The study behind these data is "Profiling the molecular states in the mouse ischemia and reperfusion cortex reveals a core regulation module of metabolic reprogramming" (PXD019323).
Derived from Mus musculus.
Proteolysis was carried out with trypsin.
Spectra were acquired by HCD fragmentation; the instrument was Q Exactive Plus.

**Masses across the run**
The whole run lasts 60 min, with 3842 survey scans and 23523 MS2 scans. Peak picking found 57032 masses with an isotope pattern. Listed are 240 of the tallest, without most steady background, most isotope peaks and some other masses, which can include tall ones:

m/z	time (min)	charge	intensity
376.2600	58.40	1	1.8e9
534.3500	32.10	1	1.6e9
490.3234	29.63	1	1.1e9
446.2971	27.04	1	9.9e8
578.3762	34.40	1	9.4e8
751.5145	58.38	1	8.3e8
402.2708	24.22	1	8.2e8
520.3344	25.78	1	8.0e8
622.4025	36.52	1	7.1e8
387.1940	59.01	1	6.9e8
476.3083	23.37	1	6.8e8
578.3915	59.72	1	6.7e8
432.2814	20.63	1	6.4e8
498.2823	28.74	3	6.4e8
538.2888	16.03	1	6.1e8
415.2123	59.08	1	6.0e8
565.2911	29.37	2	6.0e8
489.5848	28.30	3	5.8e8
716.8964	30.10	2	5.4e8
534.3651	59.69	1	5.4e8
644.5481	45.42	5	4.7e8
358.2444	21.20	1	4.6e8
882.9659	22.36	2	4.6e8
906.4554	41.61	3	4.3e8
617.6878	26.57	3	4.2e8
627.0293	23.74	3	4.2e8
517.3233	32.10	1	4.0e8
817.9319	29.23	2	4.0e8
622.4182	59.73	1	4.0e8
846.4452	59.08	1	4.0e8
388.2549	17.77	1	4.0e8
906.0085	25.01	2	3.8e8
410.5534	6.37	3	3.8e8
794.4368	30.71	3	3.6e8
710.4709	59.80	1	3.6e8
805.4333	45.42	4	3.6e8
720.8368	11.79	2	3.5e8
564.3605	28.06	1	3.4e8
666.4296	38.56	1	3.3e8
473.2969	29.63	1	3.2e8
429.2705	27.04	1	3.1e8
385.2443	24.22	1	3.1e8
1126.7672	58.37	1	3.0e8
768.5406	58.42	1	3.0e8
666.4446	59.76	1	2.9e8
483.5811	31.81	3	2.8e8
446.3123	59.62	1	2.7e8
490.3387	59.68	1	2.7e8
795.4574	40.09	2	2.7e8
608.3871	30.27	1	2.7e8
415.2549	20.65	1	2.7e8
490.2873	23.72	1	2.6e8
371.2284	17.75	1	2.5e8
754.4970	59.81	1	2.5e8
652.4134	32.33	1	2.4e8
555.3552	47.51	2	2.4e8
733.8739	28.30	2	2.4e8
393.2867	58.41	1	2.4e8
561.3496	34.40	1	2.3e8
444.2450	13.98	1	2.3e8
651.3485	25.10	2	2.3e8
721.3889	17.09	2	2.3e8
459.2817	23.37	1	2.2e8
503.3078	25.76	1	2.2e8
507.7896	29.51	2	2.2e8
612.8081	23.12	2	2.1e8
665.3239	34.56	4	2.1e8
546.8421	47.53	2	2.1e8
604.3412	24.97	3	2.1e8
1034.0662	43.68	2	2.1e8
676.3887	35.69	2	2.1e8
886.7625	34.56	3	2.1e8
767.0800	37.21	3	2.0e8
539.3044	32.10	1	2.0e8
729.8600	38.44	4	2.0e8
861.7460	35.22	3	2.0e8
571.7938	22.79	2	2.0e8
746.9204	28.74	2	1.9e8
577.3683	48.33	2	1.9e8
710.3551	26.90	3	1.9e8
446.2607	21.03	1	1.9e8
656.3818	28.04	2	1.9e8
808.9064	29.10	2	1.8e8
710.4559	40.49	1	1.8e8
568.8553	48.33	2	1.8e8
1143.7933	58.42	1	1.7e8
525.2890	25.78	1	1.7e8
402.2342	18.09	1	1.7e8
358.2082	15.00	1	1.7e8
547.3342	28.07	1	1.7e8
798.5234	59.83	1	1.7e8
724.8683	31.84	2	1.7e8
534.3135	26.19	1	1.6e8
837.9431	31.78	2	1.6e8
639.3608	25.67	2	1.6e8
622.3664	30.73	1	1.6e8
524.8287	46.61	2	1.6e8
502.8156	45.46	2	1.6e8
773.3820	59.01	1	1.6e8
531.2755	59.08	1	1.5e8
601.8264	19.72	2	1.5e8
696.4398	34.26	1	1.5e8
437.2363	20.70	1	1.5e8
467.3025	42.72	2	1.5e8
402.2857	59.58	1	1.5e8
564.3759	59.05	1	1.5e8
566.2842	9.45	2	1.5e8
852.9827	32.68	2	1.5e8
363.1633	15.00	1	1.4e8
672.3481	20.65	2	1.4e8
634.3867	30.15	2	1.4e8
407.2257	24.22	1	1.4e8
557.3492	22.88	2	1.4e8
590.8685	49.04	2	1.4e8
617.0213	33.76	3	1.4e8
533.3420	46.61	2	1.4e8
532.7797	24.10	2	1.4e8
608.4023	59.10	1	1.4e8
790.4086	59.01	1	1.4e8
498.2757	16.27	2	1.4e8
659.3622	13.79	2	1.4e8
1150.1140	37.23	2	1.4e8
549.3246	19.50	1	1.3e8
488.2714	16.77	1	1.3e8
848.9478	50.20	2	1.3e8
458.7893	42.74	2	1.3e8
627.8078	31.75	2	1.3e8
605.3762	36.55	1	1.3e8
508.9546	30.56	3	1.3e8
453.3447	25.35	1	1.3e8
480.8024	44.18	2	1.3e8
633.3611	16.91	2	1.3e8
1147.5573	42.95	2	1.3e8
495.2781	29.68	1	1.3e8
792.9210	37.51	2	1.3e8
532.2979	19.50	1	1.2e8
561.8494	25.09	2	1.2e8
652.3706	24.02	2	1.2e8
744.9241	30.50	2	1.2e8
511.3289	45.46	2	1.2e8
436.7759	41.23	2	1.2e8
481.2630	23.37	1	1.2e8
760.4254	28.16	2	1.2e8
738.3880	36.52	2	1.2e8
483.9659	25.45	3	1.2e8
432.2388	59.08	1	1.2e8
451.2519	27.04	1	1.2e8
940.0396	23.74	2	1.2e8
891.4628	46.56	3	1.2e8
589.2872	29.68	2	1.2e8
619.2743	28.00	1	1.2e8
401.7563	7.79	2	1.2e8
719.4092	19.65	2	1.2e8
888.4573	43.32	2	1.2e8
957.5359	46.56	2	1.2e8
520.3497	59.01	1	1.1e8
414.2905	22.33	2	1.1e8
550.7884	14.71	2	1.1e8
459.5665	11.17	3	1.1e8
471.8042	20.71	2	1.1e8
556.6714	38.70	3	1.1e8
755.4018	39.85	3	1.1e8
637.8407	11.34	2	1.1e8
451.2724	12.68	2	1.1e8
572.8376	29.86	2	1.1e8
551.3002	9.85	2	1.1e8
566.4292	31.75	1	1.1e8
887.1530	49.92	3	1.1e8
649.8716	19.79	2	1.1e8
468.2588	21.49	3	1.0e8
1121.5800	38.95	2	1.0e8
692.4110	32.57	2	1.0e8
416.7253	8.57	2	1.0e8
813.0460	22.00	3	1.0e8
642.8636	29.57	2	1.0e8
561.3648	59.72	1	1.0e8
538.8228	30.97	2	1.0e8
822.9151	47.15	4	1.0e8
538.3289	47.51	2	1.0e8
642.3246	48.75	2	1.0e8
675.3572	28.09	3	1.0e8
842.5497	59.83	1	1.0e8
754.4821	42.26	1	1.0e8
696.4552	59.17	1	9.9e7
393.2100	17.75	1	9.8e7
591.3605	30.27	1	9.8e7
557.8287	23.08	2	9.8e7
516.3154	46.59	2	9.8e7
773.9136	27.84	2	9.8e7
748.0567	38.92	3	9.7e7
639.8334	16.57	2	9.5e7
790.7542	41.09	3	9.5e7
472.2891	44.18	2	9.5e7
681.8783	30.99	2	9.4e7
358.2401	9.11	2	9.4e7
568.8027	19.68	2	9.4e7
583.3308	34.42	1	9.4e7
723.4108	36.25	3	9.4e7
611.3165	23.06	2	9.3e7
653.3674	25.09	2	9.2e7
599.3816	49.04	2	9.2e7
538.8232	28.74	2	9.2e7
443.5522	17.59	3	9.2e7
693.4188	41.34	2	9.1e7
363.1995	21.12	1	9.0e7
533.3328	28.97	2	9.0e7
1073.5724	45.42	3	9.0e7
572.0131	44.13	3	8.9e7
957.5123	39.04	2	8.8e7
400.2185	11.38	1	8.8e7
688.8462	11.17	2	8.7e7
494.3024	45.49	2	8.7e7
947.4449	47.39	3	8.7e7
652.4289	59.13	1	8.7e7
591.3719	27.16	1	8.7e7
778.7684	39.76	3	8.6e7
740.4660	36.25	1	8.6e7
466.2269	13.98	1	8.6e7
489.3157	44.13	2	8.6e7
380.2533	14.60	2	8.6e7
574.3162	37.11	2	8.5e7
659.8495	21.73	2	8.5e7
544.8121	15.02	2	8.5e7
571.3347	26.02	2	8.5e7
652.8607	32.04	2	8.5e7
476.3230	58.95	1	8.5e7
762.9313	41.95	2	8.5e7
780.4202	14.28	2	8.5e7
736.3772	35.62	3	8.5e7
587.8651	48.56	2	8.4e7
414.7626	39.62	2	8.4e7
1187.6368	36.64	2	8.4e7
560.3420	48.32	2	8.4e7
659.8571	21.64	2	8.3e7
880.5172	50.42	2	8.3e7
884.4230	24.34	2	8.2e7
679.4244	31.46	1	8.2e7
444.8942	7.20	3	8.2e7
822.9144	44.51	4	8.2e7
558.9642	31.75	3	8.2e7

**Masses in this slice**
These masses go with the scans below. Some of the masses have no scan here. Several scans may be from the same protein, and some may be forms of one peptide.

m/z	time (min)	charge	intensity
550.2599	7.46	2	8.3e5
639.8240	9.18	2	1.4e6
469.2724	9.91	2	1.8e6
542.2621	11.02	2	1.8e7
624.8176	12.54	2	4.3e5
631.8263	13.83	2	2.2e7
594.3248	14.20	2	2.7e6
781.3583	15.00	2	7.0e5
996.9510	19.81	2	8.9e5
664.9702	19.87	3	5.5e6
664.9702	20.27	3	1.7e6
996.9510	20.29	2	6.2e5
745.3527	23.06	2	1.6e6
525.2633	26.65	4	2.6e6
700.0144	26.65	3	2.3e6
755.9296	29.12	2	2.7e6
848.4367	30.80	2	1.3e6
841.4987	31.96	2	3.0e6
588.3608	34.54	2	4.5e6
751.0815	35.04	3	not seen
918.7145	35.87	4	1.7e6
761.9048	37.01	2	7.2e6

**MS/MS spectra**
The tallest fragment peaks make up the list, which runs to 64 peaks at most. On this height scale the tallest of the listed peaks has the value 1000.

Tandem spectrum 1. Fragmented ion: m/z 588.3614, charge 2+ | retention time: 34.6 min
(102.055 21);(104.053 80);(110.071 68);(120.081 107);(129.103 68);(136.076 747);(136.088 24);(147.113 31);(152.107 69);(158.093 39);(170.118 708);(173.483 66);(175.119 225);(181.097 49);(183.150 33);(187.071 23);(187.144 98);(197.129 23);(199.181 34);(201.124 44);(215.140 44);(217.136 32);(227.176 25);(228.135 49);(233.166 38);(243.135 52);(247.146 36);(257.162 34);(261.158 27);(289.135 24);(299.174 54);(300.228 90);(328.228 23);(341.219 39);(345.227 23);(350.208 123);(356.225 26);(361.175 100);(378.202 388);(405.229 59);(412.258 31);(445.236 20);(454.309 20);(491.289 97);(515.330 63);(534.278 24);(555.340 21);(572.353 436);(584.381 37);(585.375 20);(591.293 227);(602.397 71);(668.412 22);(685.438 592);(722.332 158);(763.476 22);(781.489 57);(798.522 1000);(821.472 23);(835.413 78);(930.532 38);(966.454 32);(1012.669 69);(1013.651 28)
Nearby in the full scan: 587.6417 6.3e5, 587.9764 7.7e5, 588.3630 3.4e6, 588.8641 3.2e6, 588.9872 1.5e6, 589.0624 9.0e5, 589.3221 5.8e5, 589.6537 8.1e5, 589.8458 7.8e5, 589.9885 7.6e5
Assignment: YK[hydroxyisobutyryl]LLGGLAVR (0.90)
Protein: Small ribosomal subunit protein uS3 (Rps3, P62908)
Fragment assignments:
798.522 → y8
136.076 → imm(Y)
685.438 → y7
572.353 → y6
378.202 → b2
175.119 → y1
350.208 → a2
361.175 → b2-NH3
491.289 → b3
1012.669 → y9
515.330 → y5
781.489 → y8-NH3
299.174 → internal-GGLA
228.135 → internal-LGG
158.093 → y1-NH3
341.219 → internal-LLGG
199.181 → internal-LL-CO
257.162 → y2-NH3
227.176 → internal-LL
345.227 → y3
668.412 → y7-NH3

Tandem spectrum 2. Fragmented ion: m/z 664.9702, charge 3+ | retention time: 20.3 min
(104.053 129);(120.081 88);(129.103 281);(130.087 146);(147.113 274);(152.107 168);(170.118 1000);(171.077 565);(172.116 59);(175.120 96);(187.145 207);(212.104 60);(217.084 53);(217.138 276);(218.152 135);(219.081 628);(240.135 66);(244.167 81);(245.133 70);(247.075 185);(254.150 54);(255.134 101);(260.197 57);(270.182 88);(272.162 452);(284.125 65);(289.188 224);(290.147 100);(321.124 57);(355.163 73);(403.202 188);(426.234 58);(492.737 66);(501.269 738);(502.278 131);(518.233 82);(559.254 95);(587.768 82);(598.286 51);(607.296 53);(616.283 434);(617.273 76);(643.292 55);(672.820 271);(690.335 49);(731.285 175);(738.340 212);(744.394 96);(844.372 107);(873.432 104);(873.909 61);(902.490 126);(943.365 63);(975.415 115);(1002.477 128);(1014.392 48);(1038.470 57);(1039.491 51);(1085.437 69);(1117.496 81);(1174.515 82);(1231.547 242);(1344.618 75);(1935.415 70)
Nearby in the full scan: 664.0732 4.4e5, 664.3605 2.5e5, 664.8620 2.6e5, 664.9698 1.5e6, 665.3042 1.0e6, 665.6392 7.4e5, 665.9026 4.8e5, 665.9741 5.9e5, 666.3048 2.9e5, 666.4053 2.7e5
Assignment: DMGK[hydroxyisobutyryl]MLGGDEEKDPDAAK (0.90)
Protein: Complexin-1 (Cplx1, P63040)
Fragment assignments:
501.269 → y5
219.081 → a2
272.162 → y3-NH3
129.103 → y1-H2O
217.138 → internal-ML-CO
147.113 → y1
672.820 → y13²⁺
1231.547 → y12
289.188 → y3
738.340 → y14²⁺
403.202 → internal-MGK[hydroxyisobutyryl]
247.075 → b2
130.087 → y1-NH3
218.152 → y2
104.053 → imm(M)
1002.477 → y9
873.432 → y8
744.394 → y7
559.254 → y10²⁺
587.768 → y11²⁺
518.233 → b4
1174.515 → y11
1117.496 → y10
1344.618 → y13
355.163 → internal-PDAA
245.133 → internal-ML
492.737 → y9-H2O²⁺
284.125 → internal-PDA
873.909 → y16²⁺
598.286 → y6-H2O

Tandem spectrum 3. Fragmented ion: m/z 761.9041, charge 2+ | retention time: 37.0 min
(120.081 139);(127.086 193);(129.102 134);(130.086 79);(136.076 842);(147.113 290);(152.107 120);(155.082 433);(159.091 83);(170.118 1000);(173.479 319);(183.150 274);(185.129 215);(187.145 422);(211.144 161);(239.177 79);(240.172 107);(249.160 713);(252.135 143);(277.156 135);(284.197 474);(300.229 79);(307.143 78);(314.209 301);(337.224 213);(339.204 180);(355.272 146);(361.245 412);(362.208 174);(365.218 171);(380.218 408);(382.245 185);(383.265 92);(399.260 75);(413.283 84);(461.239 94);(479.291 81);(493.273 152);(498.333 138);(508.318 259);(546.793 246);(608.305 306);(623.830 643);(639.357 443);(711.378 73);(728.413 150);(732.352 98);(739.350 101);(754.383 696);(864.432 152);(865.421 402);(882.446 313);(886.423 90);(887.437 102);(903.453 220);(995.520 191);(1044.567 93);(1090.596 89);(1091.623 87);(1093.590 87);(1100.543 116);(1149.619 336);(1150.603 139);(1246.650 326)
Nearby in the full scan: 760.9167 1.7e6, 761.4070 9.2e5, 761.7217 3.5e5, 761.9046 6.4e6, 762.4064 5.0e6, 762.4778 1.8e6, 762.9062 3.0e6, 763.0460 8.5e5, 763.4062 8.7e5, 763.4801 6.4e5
Assignment: YLPGPLQDMFK[hydroxyisobutyryl]K (0.90)
Protein: Complexin-1 (Cplx1, P63040) (or a close relative)
Fragment assignments:
136.076 → imm(Y)
249.160 → a2
754.383 → y5
623.830 → y10²⁺
639.357 → y4
155.082 → internal-PG
361.245 → y2
865.421 → y6-NH3
1246.650 → y10
882.446 → y6
608.305 → internal-PGPLQD
147.113 → y1
183.150 → internal-LP-CO
508.318 → y3
546.793 → y8²⁺
127.086 → internal-PG-CO
995.520 → y7
339.204 → internal-PLQ
362.208 → internal-FK[hydroxyisobutyryl]
365.218 → internal-LPGP
211.144 → internal-LP
864.432 → y6-H2O
252.135 → internal-PGP
120.081 → imm(F)
277.156 → b2
129.102 → y1-H2O
130.086 → y1-NH3

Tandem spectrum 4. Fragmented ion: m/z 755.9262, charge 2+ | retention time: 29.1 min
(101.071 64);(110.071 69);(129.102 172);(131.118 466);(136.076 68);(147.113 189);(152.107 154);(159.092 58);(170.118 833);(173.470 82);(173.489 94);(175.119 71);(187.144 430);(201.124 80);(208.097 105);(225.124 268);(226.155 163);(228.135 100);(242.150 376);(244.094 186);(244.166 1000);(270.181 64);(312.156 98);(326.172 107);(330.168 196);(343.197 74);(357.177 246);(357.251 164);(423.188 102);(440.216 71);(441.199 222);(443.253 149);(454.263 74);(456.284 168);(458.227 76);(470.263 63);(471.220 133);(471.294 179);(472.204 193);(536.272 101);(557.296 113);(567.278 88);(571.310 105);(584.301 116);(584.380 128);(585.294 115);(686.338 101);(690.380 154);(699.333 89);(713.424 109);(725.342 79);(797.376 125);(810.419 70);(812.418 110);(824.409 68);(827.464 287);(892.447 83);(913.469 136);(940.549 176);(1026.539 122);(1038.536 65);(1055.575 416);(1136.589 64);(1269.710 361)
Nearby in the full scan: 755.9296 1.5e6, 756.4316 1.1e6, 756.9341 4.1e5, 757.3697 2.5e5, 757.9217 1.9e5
Assignment: IQK[hydroxyisobutyryl]DINELNLPK (0.90)
Protein: NEDD8-conjugating enzyme Ubc12 (Ube2m, P61082)
Fragment assignments:
244.166 → y2
1055.575 → y9
242.150 → b2
1269.710 → y10
827.464 → y7
225.124 → b2-NH3
357.177 → internal-INE
472.204 → internal-DINE
147.113 → y1
471.294 → y4
940.549 → y8
129.102 → y1-H2O
456.284 → b3
357.251 → y3
226.155 → y2-H2O
690.380 → y11-H2O²⁺
443.253 → internal-K[hydroxyisobutyryl]DI
471.220 → internal-NELN
584.380 → y5
557.296 → internal-K[hydroxyisobutyryl]DIN
713.424 → y6
571.310 → b4
458.227 → internal-QK[hydroxyisobutyryl]D
454.263 → y4-NH3
1136.589 → b9-H2O
101.071 → imm(Q)
470.263 → internal-INEL

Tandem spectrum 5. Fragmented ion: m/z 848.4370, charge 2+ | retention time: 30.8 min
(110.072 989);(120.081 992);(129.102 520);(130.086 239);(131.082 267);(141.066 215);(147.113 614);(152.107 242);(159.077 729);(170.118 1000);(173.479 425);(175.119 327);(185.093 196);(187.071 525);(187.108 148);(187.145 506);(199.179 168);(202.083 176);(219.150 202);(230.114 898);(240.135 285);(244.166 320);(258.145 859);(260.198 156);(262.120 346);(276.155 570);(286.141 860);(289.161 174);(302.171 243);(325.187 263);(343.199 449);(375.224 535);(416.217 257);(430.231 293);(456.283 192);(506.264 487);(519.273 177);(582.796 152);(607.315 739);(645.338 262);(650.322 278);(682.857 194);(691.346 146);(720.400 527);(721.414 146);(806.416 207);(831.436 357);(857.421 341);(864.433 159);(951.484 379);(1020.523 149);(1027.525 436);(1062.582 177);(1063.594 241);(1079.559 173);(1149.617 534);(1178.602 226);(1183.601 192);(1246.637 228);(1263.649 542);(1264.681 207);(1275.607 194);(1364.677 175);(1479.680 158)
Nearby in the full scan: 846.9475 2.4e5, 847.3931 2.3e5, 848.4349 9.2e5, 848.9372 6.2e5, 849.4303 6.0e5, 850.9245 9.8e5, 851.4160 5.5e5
Assignment: ADVFNSK[hydroxyisobutyryl]QLTMVEK (0.90)
Protein: Rab proteins geranylgeranyltransferase component A 1 (Chm, Q9QXG2)
Fragment assignments:
120.081 → imm(F)
286.141 → b3
258.145 → a3
607.315 → y5
159.077 → a2
147.113 → y1
276.155 → y2
1263.649 → y10
375.224 → y3
1149.617 → y9
720.400 → y6
187.071 → b2
129.102 → y1-H2O
506.264 → y4
343.199 → internal-K[hydroxyisobutyryl]Q
831.436 → y7-NH3
262.120 → internal-FN
430.231 → internal-SK[hydroxyisobutyryl]Q
416.217 → y7-NH3²⁺
302.171 → internal-SK[hydroxyisobutyryl]
130.086 → y1-NH3
1246.637 → y10-NH3
456.283 → internal-K[hydroxyisobutyryl]QL
1062.582 → y8
202.083 → internal-NS

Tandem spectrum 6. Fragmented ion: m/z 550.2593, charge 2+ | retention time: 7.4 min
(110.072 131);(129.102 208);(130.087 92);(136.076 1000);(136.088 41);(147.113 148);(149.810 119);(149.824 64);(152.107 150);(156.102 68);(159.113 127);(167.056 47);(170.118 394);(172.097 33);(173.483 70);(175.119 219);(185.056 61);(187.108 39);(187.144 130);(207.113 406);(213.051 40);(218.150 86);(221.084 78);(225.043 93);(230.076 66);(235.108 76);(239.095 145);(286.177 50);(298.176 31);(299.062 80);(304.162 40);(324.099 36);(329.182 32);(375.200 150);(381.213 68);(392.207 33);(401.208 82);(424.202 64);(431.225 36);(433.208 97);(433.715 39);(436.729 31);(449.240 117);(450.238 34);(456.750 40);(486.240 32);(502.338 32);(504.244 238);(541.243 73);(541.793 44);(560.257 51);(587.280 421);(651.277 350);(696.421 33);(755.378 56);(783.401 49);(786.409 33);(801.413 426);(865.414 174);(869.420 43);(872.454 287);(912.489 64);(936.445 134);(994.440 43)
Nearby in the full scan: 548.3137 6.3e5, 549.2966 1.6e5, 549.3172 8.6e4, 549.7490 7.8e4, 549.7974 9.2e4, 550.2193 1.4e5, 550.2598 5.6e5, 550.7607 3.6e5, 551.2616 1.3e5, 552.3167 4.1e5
Assignment: YAK[hydroxyisobutyryl]M[Oxidation]EAER (0.90)
Protein: Complexin-1 (Cplx1, P63040)
Fragment assignments:
136.076 → imm(Y)
801.413 → y6-CH4SO
587.280 → y5-CH4SO
207.113 → a2
651.277 → y5
872.454 → y7-CH4SO
504.244 → y4
175.119 → y1
865.414 → y6
375.200 → y3
936.445 → y7
449.240 → b3
433.208 → y6²⁺
401.208 → y6-CH4SO²⁺
235.108 → b2
424.202 → y6-H2O²⁺
286.177 → internal-AK[hydroxyisobutyryl]
304.162 → y2
431.225 → b3-H2O

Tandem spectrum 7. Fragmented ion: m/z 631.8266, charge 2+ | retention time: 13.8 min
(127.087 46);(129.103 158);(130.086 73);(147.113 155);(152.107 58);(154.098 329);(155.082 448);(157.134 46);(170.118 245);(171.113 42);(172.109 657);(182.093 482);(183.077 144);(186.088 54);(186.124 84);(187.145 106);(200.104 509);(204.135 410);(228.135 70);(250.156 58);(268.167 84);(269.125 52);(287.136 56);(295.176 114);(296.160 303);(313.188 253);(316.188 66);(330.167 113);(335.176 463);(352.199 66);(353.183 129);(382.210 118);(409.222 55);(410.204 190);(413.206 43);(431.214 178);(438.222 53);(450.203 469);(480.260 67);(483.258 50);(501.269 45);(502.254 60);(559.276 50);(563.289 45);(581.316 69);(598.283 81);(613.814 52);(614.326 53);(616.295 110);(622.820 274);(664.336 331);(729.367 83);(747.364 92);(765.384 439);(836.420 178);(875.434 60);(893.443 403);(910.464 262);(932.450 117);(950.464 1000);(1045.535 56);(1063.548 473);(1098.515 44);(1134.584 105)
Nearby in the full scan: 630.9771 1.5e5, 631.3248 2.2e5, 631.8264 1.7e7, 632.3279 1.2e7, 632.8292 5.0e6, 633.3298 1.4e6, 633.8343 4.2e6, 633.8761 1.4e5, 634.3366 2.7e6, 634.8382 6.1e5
Assignment: QALGGATK[hydroxyisobutyryl]DMGK (0.90)
Protein: Complexin-1 (Cplx1, P63040) (or a close relative)
Fragment assignments:
950.464 → y9
172.109 → a2
200.104 → b2
182.093 → b2-H2O
1063.548 → y10
450.203 → y4
335.176 → y3
765.384 → y6
204.135 → y2
893.443 → y8
664.336 → y5
296.160 → b3-NH3
622.820 → precursor-H2O²⁺
910.464 → b9-H2O
313.188 → b3
410.204 → b5-NH3
836.420 → y7
431.214 → internal-TK[hydroxyisobutyryl]D
129.103 → y1-H2O
147.113 → y1
183.077 → b2-NH3
353.183 → b4-NH3
932.450 → y9-H2O
295.176 → b3-H2O
330.167 → internal-K[hydroxyisobutyryl]D
1134.584 → y11
186.124 → y2-H2O
130.086 → y1-NH3
228.135 → internal-LGG
480.260 → b6-H2O
352.199 → b4-H2O
316.188 → internal-TK[hydroxyisobutyryl]
875.434 → y8-H2O
502.254 → internal-ATK[hydroxyisobutyryl]D
1045.535 → y10-H2O
287.136 → internal-GGAT
409.222 → b5-H2O
186.088 → internal-GGA
438.222 → y8-H2O²⁺
413.206 → internal-TK[hydroxyisobutyryl]D-H2O
171.113 → internal-LG

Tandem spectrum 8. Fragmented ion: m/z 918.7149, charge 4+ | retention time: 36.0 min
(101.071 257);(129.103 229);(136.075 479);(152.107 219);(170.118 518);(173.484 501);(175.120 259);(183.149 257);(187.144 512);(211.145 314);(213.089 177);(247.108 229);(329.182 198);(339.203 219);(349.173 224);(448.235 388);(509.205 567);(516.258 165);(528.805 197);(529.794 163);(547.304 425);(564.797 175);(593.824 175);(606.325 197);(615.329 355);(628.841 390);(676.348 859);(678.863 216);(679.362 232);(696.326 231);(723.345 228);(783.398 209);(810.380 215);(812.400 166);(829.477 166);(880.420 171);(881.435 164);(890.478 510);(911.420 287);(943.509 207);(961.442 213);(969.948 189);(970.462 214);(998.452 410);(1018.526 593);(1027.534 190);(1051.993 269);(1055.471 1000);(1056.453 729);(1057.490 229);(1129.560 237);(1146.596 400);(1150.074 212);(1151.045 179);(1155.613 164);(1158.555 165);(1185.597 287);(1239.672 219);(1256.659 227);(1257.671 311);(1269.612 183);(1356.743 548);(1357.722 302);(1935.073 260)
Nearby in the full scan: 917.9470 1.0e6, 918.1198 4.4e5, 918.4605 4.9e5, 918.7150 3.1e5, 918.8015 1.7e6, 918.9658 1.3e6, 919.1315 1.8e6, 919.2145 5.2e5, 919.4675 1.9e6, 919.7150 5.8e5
Assignment: YTLC[Carbamidomethyl]SDNHGIKPPTPEQYLTPLQQK[hydroxyisobutyryl]EVC[Carbamidomethyl]IR (0.40); alternatively anything else (0.60)
Protein: Syntaphilin (Snph, Q80U23), if the peptide is right
Fragment assignments:
676.348 → y5
1356.743 → y10
890.478 → y6
136.075 → imm(Y)
547.304 → y4
1146.596 → y8
448.235 → y3
175.120 → y1
101.071 → imm(Q)
1129.560 → y8-NH3
679.362 → y10²⁺ iso1
247.108 → b2-H2O
339.203 → internal-PLQ
678.863 → y10²⁺
961.442 → b17-NH3²⁺
969.948 → b17²⁺
564.797 → y8-H2O²⁺
1158.555 → b20²⁺

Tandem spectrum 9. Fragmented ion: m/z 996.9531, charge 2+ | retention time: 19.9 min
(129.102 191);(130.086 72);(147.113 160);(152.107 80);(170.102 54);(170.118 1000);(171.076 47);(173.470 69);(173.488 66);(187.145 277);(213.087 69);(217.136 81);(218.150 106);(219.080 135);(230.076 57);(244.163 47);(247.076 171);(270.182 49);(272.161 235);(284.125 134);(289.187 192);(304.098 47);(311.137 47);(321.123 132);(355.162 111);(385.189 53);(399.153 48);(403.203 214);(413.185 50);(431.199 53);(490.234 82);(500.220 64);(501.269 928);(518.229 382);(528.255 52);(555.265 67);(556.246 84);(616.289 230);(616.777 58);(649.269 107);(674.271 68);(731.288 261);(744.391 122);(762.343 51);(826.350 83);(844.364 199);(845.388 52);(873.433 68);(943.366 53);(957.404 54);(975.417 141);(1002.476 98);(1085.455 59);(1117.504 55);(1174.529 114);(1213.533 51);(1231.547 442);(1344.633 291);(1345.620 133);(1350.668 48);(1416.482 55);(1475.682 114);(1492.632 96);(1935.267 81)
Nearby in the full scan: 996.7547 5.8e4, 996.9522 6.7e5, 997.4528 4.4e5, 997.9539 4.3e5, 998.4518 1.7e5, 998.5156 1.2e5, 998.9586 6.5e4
The same neutral mass as scan 2, at another charge and at about the same time. The peaks in common include scan 2's y5, y7, y8, y9, y10, y11, y12 and y13.
Assignment: DMGK[hydroxyisobutyryl]MLGGDEEKDPDAAK (0.90)
Protein: Complexin-1 (Cplx1, P63040)
Fragment assignments:
501.269 → y5
1231.547 → y12
518.229 → b4
1344.633 → y13
272.161 → y3-NH3
616.289 → y6
403.203 → internal-MGK[hydroxyisobutyryl]
289.187 → y3
129.102 → y1-H2O
247.076 → b2
147.113 → y1
219.080 → a2
284.125 → internal-PDA
744.391 → y7
1475.682 → y14
1174.529 → y11
355.162 → internal-PDAA
649.269 → b5
218.150 → y2
1002.476 → y9
1492.632 → b13
490.234 → a4
130.086 → y1-NH3
213.087 → internal-DP
873.433 → y8
500.220 → b4-H2O
230.076 → internal-GGD
1117.504 → y10
1213.533 → y12-H2O
399.153 → internal-DPDA
304.098 → b3

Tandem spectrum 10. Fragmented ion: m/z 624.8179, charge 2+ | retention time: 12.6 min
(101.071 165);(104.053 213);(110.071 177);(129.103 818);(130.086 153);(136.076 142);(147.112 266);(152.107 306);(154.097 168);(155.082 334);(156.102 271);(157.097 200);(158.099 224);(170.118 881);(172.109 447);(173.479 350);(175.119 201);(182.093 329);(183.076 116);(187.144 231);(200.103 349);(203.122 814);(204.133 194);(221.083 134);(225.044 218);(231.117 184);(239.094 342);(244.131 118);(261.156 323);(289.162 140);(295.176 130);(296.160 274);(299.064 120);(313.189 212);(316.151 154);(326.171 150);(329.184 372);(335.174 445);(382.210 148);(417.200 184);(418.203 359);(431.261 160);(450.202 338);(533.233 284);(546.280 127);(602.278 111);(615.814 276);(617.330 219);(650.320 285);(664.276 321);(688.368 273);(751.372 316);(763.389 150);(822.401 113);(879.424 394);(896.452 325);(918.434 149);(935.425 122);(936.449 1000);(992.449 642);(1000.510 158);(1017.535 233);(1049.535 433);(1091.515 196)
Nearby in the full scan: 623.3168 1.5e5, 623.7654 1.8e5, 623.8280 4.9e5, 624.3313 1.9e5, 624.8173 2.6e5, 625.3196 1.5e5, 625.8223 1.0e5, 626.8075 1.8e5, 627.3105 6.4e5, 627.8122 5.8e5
Against scan 7, this peptide measures about 14.02 Da lighter. Shared peaks include scan 7's b2, b3, y1, y2, y3 and y4. Moved by the same mass: that scan's y5 to 650.320, y6 to 751.372, y7 to 822.401, y8 to 879.424, y9 to 936.449.
Assignment: QALGGATK[Lactyl]DMGK (0.90)
Protein: Complexin-1 (Cplx1, P63040) (or a close relative)
Fragment assignments:
936.449 → y9
129.103 → y1-H2O
172.109 → a2
335.174 → y3
1049.535 → y10
879.424 → y8
200.103 → b2
450.202 → y4
182.093 → b2-H2O
896.452 → b9-H2O
751.372 → y6
650.320 → y5
615.814 → precursor-H2O²⁺
296.160 → b3-NH3
147.112 → y1
104.053 → imm(M)
313.189 → b3
204.133 → y2
417.200 → internal-TK[Lactyl]D
101.071 → a1
130.086 → y1-NH3
918.434 → y9-H2O
295.176 → b3-H2O
183.076 → b2-NH3
822.401 → y7

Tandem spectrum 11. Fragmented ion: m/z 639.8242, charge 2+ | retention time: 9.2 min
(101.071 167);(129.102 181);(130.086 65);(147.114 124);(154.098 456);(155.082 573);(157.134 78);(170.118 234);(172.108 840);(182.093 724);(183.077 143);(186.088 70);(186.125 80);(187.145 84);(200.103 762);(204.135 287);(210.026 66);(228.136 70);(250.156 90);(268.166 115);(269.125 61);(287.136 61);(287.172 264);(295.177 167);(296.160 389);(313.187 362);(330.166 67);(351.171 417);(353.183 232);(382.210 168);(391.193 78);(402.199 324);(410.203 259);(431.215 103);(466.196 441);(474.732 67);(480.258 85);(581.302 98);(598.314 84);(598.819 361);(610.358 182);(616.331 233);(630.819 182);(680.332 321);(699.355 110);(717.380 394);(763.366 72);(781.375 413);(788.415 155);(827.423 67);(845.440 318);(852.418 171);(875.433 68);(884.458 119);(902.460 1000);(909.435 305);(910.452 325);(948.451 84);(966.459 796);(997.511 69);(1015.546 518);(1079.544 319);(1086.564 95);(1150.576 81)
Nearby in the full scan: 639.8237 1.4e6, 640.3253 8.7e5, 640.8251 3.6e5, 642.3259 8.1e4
Compared with scan 7, the neutral mass is about 16.00 Da heavier. Recurring here: that scan's b2, b3, y1 and y2. Shifted by that mass: that scan's y3 to 351.171, y4 to 466.196, y5 to 680.332, y6 to 781.375, y7 to 852.418.
Assignment: QALGGATK[hydroxyisobutyryl]DM[Oxidation]GK (0.90)
Protein: Complexin-1 (Cplx1, P63040) (or a close relative)
Fragment assignments:
902.460 → y9-CH4SO
172.108 → a2
966.459 → y9
200.103 → b2
182.093 → b2-H2O
1015.546 → y10-CH4SO
466.196 → y4
351.171 → y3
781.375 → y6
717.380 → y6-CH4SO
296.160 → b3-NH3
313.187 → b3
402.199 → y4-CH4SO
680.332 → y5
1079.544 → y10
845.440 → y8-CH4SO
909.435 → y8
204.135 → y2
287.172 → y3-CH4SO
410.203 → b5-NH3
616.331 → y5-CH4SO
353.183 → b4-NH3
630.819 → precursor-H2O²⁺
129.102 → y1-H2O
852.418 → y7
101.071 → a1
295.177 → b3-H2O
788.415 → y7-CH4SO
183.077 → b2-NH3
147.114 → y1
431.215 → internal-TK[hydroxyisobutyryl]D
581.302 → b7-H2O
480.258 → b6-H2O
948.451 → y9-H2O
1150.576 → y11
186.125 → y2-H2O
391.193 → y6²⁺
763.366 → y6-H2O
186.088 → internal-GGA
228.136 → internal-LGG
474.732 → y9-H2O²⁺
330.166 → internal-K[hydroxyisobutyryl]D
130.086 → y1-NH3
287.136 → internal-GGAT

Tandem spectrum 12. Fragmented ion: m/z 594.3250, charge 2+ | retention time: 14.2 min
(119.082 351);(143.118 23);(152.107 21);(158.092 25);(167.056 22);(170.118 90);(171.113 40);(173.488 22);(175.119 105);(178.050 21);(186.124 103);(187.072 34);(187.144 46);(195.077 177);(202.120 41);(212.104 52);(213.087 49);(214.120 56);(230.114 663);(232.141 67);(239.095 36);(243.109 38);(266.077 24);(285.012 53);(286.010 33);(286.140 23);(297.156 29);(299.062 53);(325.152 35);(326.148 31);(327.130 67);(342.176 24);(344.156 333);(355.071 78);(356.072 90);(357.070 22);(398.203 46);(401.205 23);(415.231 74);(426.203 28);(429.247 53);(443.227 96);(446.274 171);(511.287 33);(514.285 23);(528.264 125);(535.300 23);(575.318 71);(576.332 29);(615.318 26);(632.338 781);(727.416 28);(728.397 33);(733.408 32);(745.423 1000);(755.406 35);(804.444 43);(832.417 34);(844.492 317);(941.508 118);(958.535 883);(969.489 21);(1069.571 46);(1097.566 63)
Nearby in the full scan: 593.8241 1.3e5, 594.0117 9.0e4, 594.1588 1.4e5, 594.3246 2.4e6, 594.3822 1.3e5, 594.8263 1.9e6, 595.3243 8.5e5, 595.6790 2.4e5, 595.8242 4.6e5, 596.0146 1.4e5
Assignment: TQNVLGEK[hydroxyisobutyryl]GR (0.90)
Protein: Small ribosomal subunit protein uS3 (Rps3, P62908)
Fragment assignments:
745.423 → y6
958.535 → y8
632.338 → y5
230.114 → b2
344.156 → b3
844.492 → y7
446.274 → y3
941.508 → y8-NH3
175.119 → y1
186.124 → internal-NV-CO
443.227 → b4
415.231 → a4
575.318 → y4
327.130 → b3-NH3
232.141 → y2
214.120 → internal-NV
429.247 → y3-NH3
212.104 → b2-H2O
213.087 → b2-NH3
1069.571 → y9-NH3
202.120 → a2
171.113 → internal-LG
243.109 → internal-QN
187.072 → internal-GE
728.397 → y6-NH3
326.148 → b3-H2O
727.416 → y6-H2O
426.203 → b4-NH3
615.318 → y5-NH3
158.092 → y1-NH3
342.176 → internal-QNV
401.205 → internal-GEK[hydroxyisobutyryl]
514.285 → internal-LGEK[hydroxyisobutyryl]
143.118 → internal-LG-CO

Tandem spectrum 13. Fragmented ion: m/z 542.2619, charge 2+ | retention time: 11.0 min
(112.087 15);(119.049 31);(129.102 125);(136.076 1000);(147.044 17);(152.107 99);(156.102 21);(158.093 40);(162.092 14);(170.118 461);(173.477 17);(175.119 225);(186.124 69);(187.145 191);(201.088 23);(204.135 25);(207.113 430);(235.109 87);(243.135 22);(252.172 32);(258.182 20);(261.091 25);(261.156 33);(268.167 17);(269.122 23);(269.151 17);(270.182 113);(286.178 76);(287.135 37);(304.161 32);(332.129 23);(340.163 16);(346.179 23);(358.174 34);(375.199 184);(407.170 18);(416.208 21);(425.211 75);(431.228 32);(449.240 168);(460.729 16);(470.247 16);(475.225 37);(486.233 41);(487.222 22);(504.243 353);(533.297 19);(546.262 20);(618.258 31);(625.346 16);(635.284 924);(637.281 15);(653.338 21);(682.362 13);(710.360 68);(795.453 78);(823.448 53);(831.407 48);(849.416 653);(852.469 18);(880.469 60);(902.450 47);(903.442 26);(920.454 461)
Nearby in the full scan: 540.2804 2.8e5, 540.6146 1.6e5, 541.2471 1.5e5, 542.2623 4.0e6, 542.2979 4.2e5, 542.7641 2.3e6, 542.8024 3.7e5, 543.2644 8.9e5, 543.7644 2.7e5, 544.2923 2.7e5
Compared with scan 6, the neutral mass is about 15.99 Da lighter. The peaks in common include scan 6's b2, b3, y1, y2, y3 and y4. Moved by the same mass, divided by the ion's charge: scan 6's y5 to 635.284, y6 to 849.416, y6²⁺ to 425.211, y7 to 920.454.
Assignment: YAK[hydroxyisobutyryl]MEAER (0.90)
Protein: Complexin-1 (Cplx1, P63040)
Fragment assignments:
136.076 → imm(Y)
635.284 → y5
849.416 → y6
920.454 → y7
207.113 → a2
504.243 → y4
175.119 → y1
375.199 → y3
449.240 → b3
235.109 → b2
286.178 → internal-AK[hydroxyisobutyryl]
425.211 → y6²⁺
831.407 → y6-H2O
902.450 → y7-H2O
486.233 → y4-H2O
158.093 → y1-NH3
287.135 → y2-NH3
475.225 → internal-K[hydroxyisobutyryl]ME
358.174 → y3-NH3
304.161 → y2
431.228 → b3-H2O
618.258 → y5-NH3
261.091 → internal-ME
346.179 → internal-K[hydroxyisobutyryl]M
201.088 → internal-EA
332.129 → internal-MEA
416.208 → y6-H2O²⁺
258.182 → internal-AK[hydroxyisobutyryl]-CO
546.262 → internal-AK[hydroxyisobutyryl]ME
460.729 → y7²⁺
112.087 → imm(R-NH3)

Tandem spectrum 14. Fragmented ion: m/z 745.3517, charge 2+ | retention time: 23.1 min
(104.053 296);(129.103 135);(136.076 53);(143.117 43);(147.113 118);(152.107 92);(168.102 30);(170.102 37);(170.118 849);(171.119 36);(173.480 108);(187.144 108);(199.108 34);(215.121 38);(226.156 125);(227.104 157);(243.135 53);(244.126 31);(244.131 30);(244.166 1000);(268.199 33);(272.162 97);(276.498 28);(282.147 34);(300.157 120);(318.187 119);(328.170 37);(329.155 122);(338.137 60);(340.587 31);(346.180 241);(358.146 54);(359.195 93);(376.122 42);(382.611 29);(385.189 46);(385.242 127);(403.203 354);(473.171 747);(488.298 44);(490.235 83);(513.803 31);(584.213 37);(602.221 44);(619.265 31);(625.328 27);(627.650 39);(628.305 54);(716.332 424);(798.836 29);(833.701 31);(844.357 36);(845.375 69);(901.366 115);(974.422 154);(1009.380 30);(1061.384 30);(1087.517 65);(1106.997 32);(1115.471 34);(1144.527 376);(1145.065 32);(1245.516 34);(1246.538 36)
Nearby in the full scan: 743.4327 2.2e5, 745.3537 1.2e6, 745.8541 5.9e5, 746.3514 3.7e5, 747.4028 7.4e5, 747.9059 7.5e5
Assignment: MK[hydroxyisobutyryl]GLEEPEMDPK (0.90)
Protein: Heterogeneous nuclear ribonucleoprotein U-like protein 2 (Hnrnpul2, Q00PI9)
Fragment assignments:
244.166 → y2
473.171 → internal-PEMD
716.332 → y6
1144.527 → y10
403.203 → b3
104.053 → imm(M)
346.180 → b2
227.104 → internal-EP
974.422 → y8
129.103 → y1-H2O
226.156 → y2-H2O
329.155 → b2-NH3
300.157 → internal-GLE
318.187 → a2
147.113 → y1
272.162 → internal-K[hydroxyisobutyryl]G
359.195 → y3
490.235 → y4
845.375 → y7
358.146 → internal-PEM
628.305 → b5-NH3
243.135 → internal-LE
385.189 → b3-H2O
328.170 → b2-H2O
1246.538 → b10
282.147 → internal-GLE-H2O
199.108 → internal-EP-CO

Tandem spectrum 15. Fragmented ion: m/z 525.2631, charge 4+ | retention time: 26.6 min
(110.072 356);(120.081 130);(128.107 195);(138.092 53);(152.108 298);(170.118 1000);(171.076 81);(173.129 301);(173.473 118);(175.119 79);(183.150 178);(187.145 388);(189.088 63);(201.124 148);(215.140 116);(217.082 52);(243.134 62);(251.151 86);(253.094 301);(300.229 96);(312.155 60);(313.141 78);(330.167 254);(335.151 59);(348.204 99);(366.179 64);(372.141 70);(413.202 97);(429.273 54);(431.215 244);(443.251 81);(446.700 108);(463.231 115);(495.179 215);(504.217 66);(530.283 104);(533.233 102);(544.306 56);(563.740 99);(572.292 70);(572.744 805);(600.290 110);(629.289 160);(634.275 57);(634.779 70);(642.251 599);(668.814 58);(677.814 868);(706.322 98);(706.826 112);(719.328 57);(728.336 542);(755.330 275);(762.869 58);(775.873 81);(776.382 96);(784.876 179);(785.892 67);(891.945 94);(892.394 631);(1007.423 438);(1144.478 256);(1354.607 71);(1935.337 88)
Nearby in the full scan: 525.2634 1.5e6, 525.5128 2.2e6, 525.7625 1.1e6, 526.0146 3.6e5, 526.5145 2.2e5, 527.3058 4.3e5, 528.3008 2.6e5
Assignment: VTDK[hydroxyisobutyryl]LTPIHDHIFC[Carbamidomethyl]C[Carbamidomethyl]R (0.90)
Protein: Proteasome subunit beta type-6 (Psmb6, Q60692)
Fragment assignments:
677.814 → y10²⁺
572.744 → y8²⁺
892.394 → y6
642.251 → y4
728.336 → y11²⁺
1007.423 → y7
187.145 → internal-LT-CO
110.072 → imm(H)
173.129 → a2
253.094 → internal-HD
755.330 → y5
1144.478 → y8
330.167 → internal-DK[hydroxyisobutyryl]
431.215 → internal-TDK[hydroxyisobutyryl]
495.179 → y3
784.876 → y12²⁺
629.289 → y9²⁺
201.124 → b2
120.081 → imm(F)
215.140 → internal-LT
463.231 → internal-PIHD
600.290 → internal-PIHDH
446.700 → y6²⁺
530.283 → b4
563.740 → y8-H2O²⁺
348.204 → internal-PIH
413.202 → internal-TDK[hydroxyisobutyryl]-H2O
891.945 → y13²⁺
251.151 → internal-IH
775.873 → y12-H2O²⁺
443.251 → internal-DK[hydroxyisobutyryl]L
175.119 → y1
1354.607 → y10
504.217 → y7²⁺
366.179 → internal-IHD
189.088 → internal-TD-CO
335.151 → y2
668.814 → y10-H2O²⁺
719.328 → y11-H2O²⁺
429.273 → internal-K[hydroxyisobutyryl]LT
217.082 → internal-TD

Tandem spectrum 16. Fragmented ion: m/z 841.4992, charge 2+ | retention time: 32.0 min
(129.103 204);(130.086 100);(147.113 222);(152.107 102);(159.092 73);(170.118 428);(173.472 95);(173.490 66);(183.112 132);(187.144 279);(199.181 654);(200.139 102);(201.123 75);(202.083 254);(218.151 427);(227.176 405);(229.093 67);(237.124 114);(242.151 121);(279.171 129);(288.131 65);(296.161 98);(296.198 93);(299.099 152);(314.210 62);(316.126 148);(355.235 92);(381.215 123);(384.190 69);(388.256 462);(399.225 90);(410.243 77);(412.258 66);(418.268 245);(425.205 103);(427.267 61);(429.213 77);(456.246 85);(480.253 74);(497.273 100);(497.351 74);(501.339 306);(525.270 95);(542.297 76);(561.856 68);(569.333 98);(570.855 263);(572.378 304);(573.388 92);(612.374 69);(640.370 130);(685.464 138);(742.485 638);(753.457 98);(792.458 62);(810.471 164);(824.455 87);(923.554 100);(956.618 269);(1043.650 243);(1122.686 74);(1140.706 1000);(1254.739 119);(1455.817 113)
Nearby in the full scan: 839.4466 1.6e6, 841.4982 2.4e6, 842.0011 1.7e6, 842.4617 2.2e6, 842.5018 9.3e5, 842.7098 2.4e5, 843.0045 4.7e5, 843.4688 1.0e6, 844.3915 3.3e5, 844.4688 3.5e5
Assignment: ILSNNPSK[hydroxyisobutyryl]GLALGIAK (0.90)
Protein: Glutathione synthetase (Gss, P51855)
Fragment assignments:
1140.706 → y11
199.181 → a2
742.485 → y8
388.256 → y4
218.151 → y2
227.176 → b2
501.339 → y5
572.378 → y6
956.618 → y9
570.855 → y11²⁺
202.083 → internal-SN
1043.650 → y10
147.113 → y1
129.103 → y1-H2O
316.126 → internal-SNN
685.464 → y7
640.370 → internal-PSK[hydroxyisobutyryl]GLA
381.215 → internal-PSK[hydroxyisobutyryl]-H2O
242.151 → internal-GLA
1254.739 → y12
1455.817 → y14
200.139 → y2-H2O
130.086 → y1-NH3
569.333 → internal-PSK[hydroxyisobutyryl]GL
525.270 → b5-NH3
296.198 → b3-H2O
355.235 → internal-GLAL
399.225 → internal-PSK[hydroxyisobutyryl]
456.246 → internal-PSK[hydroxyisobutyryl]G
410.243 → b4-H2O
429.213 → internal-LSNN
542.297 → b5
201.123 → y2-NH3
1122.686 → y11-H2O
561.856 → y11-H2O²⁺
229.093 → internal-NN
314.210 → b3

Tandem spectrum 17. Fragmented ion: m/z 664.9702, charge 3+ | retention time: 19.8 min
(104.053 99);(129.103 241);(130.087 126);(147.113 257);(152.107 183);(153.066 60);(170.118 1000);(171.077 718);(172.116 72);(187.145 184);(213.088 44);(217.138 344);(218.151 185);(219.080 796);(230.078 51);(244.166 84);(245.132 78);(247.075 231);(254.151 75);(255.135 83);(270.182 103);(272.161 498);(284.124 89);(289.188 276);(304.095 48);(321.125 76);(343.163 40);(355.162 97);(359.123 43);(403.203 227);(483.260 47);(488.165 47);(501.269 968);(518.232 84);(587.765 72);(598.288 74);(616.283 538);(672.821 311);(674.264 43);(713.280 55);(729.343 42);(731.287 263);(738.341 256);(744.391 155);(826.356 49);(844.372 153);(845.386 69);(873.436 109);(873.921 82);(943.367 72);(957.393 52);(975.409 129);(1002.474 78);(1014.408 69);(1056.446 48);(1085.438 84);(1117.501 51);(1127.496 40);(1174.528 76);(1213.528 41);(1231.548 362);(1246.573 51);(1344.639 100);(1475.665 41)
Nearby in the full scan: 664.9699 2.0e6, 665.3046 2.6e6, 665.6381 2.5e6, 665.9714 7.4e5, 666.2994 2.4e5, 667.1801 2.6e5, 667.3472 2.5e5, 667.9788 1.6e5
The same precursor as scan 2 and at about the same time. Shared peaks include that scan's y10, y11, y11²⁺, y12, y13, y13²⁺, y14²⁺ and y16²⁺.
Assignment: DMGK[hydroxyisobutyryl]MLGGDEEKDPDAAK (0.90)
Protein: Complexin-1 (Cplx1, P63040)
Fragment assignments:
501.269 → y5
219.080 → a2
272.161 → y3-NH3
1231.548 → y12
217.138 → internal-ML-CO
672.821 → y13²⁺
289.188 → y3
147.113 → y1
738.341 → y14²⁺
129.103 → y1-H2O
247.075 → b2
403.203 → internal-MGK[hydroxyisobutyryl]
218.151 → y2
744.391 → y7
130.087 → y1-NH3
873.436 → y8
1344.639 → y13
104.053 → imm(M)
355.162 → internal-PDAA
284.124 → internal-PDA
518.232 → b4
873.921 → y16²⁺
245.132 → internal-ML
1002.474 → y9
1174.528 → y11
598.288 → y6-H2O
587.765 → y11²⁺
1117.501 → y10
230.078 → internal-GGD
304.095 → b3
483.260 → y5-H2O
213.088 → internal-DP
359.123 → internal-GGDE
729.343 → y14-H2O²⁺
1475.665 → y14
1213.528 → y12-H2O
343.163 → internal-LGGD

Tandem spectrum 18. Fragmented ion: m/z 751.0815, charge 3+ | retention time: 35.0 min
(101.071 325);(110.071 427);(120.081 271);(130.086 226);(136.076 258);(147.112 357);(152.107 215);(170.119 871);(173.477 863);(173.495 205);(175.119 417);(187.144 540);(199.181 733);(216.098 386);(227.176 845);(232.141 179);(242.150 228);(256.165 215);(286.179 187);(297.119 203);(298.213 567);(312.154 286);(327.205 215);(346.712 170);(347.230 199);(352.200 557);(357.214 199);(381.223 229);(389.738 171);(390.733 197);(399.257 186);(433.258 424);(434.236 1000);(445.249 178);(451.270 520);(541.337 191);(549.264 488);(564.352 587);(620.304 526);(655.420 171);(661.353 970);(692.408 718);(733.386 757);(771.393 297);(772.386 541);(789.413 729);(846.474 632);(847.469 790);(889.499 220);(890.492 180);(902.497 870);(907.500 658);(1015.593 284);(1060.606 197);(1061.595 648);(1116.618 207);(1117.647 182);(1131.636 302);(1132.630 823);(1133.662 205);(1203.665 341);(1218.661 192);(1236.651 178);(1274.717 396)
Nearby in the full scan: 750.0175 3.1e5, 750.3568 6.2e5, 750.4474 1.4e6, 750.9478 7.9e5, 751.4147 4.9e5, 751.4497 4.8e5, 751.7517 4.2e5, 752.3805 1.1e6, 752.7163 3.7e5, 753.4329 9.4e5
Assignment: HK[hydroxyisobutyryl]VLQSQLDTLLQGQESIK (0.90)
Protein: Tripartite motif-containing protein 2 (Trim2, Q9ESN6)
Fragment assignments:
434.236 → b3-NH3
661.353 → y6
902.497 → y8
227.176 → internal-LL
199.181 → internal-LL-CO
789.413 → y7
692.408 → b5
907.500 → b7
564.352 → b4
352.200 → b2
772.386 → y7-NH3
451.270 → b3
110.071 → imm(H)
433.258 → b3-H2O
216.098 → internal-QS
147.112 → y1
101.071 → imm(Q)
771.393 → y7-H2O
1015.593 → y9
381.223 → b6-H2O²⁺
242.150 → internal-LQ
130.086 → y1-NH3
889.499 → b7-H2O
1116.618 → y10
347.230 → y3
1218.661 → b10-H2O
445.249 → b7-H2O²⁺
1236.651 → b10
346.712 → b5²⁺

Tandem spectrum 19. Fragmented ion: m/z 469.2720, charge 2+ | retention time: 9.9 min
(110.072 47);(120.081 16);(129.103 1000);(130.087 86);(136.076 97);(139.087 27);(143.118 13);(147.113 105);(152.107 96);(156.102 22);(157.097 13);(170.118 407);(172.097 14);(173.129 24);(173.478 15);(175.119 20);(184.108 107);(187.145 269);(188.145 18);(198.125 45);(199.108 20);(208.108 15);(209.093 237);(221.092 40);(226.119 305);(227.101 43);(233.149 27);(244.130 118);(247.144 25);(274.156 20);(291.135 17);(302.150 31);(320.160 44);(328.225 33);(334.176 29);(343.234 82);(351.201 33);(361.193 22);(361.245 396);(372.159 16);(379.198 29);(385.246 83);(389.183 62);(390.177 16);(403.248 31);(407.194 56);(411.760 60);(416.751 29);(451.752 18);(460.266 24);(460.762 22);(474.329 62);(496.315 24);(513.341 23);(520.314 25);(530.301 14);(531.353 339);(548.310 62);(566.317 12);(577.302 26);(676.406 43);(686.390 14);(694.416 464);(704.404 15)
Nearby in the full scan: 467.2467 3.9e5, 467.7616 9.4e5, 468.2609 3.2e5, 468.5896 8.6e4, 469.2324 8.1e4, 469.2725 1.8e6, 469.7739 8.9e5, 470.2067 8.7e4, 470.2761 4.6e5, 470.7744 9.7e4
Assignment: DKYGIK[hydroxyisobutyryl]K (0.60); alternatively DKYGLK[hydroxyisobutyryl]K (0.30)
Protein: Complexin-1 (Cplx1, P63040) (or a close relative)
Fragment assignments, taking the likeliest candidate:
129.103 → y1-H2O
694.416 → y5
361.245 → y2
531.353 → y4
226.119 → b2-H2O
244.130 → b2
147.113 → y1
136.076 → imm(Y)
130.087 → y1-NH3
385.246 → internal-GIK[hydroxyisobutyryl]
343.234 → y2-H2O
474.329 → y3
389.183 → b3-H2O
548.310 → internal-YGIK[hydroxyisobutyryl]
411.760 → y6²⁺
407.194 → b3
227.101 → b2-NH3
221.092 → internal-YG
328.225 → internal-IK[hydroxyisobutyryl]
403.248 → y6-NH3²⁺
334.176 → internal-YGI
379.198 → a3
577.302 → b5
460.266 → precursor-H2O²⁺
513.341 → y4-H2O
460.762 → precursor-NH3²⁺

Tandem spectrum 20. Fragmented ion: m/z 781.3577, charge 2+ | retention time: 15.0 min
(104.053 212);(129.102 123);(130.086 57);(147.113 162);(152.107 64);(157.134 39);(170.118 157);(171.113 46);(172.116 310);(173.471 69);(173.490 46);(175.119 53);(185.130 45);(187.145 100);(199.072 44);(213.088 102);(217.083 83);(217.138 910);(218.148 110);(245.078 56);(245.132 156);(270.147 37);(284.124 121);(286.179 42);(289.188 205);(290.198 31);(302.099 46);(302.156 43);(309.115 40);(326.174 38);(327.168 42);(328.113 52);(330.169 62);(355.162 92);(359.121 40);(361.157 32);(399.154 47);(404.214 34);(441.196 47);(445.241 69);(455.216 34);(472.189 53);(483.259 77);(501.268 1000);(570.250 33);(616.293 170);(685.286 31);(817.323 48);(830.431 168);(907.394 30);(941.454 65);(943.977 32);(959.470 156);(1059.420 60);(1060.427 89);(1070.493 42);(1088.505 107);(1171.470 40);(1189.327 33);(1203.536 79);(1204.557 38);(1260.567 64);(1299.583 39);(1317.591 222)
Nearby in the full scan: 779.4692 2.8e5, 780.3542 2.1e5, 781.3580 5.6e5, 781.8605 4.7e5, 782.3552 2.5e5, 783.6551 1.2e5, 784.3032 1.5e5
Relative to scan 2, the neutral mass is about 431.19 Da lighter. Shared peaks include scan 2's y1, y2, y3 and y5.
Assignment: MLGGDEEK[hydroxyisobutyryl]DPDAAK (0.90)
Protein: Complexin-1 (Cplx1, P63040)
Fragment assignments:
501.268 → y5
217.138 → a2
1317.591 → y12
104.053 → imm(M)
289.188 → y3
616.293 → y6
830.431 → y7
147.113 → y1
245.132 → b2
959.470 → y8
129.102 → y1-H2O
284.124 → internal-PDA
218.148 → y2
1088.505 → y9
213.088 → internal-DP
355.162 → internal-PDAA
217.083 → internal-DE-CO
1203.536 → y10
483.259 → y5-H2O
941.454 → y8-H2O
1260.567 → y11
330.169 → internal-K[hydroxyisobutyryl]D
130.086 → y1-NH3
245.078 → internal-DE
328.113 → internal-DPD
399.154 → internal-DPDA
302.099 → internal-GDE
171.113 → internal-LG
302.156 → b3
1070.493 → y9-H2O
359.121 → internal-GGDE
1299.583 → y12-H2O
404.214 → y4

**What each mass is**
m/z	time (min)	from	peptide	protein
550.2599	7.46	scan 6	YAK[hydroxyisobutyryl]M[Oxidation]EAER	Cplx1
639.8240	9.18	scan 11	QALGGATK[hydroxyisobutyryl]DM[Oxidation]GK	Cplx1 (or a close relative)
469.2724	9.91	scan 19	DKYGIK[hydroxyisobutyryl]K (I or L uncertain)	Cplx1 (or a close relative)
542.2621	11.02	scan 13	YAK[hydroxyisobutyryl]MEAER	Cplx1
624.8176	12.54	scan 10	QALGGATK[Lactyl]DMGK	Cplx1 (or a close relative)
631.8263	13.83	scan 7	QALGGATK[hydroxyisobutyryl]DMGK	Cplx1 (or a close relative)
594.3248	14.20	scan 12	TQNVLGEK[hydroxyisobutyryl]GR	Rps3
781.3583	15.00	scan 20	MLGGDEEK[hydroxyisobutyryl]DPDAAK	Cplx1
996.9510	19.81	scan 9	DMGK[hydroxyisobutyryl]MLGGDEEKDPDAAK	Cplx1
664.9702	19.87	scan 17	DMGK[hydroxyisobutyryl]MLGGDEEKDPDAAK	Cplx1
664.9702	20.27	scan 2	DMGK[hydroxyisobutyryl]MLGGDEEKDPDAAK	Cplx1
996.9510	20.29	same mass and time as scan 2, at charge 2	DMGK[hydroxyisobutyryl]MLGGDEEKDPDAAK	Cplx1
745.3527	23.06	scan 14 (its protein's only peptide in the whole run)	MK[hydroxyisobutyryl]GLEEPEMDPK	Hnrnpul2 (rests on one peptide)
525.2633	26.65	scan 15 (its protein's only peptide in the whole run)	VTDK[hydroxyisobutyryl]LTPIHDHIFC[Carbamidomethyl]C[Carbamidomethyl]R	Psmb6 (rests on one peptide)
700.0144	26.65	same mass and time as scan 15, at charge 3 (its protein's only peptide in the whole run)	VTDK[hydroxyisobutyryl]LTPIHDHIFC[Carbamidomethyl]C[Carbamidomethyl]R	Psmb6 (rests on one peptide)
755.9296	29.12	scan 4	IQK[hydroxyisobutyryl]DINELNLPK	Ube2m
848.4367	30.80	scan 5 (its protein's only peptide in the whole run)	ADVFNSK[hydroxyisobutyryl]QLTMVEK	Chm (rests on one peptide)
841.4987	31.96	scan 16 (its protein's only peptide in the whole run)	ILSNNPSK[hydroxyisobutyryl]GLALGIAK	Gss (rests on one peptide)
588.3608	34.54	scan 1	YK[hydroxyisobutyryl]LLGGLAVR	Rps3
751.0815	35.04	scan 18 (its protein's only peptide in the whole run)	HK[hydroxyisobutyryl]VLQSQLDTLLQGQESIK	Trim2 (rests on one peptide)
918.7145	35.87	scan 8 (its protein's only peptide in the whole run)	YTLC[Carbamidomethyl]SDNHGIKPPTPEQYLTPLQQK[hydroxyisobutyryl]EVC[Carbamidomethyl]IR (only a guess)	Snph, if the peptide is right (rests on one peptide)
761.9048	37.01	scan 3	YLPGPLQDMFK[hydroxyisobutyryl]K	Cplx1 (or a close relative)

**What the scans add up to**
- Scans 1 and 12: 2 peptides of Small ribosomal subunit protein uS3 (Rps3, P62908). These scans cover residues 55-64 and 107-116 of its 243 residues.
- Scans 2, 3, 6, 7, 9, 10, 11, 13, 17, 19 and 20: 6 peptides of Complexin-1 (Cplx1, P63040). These scans cover residues 7-32, 52-59, 68-74 and 123-134 of its 134 residues. 3 of the peptides could also come from a close relative.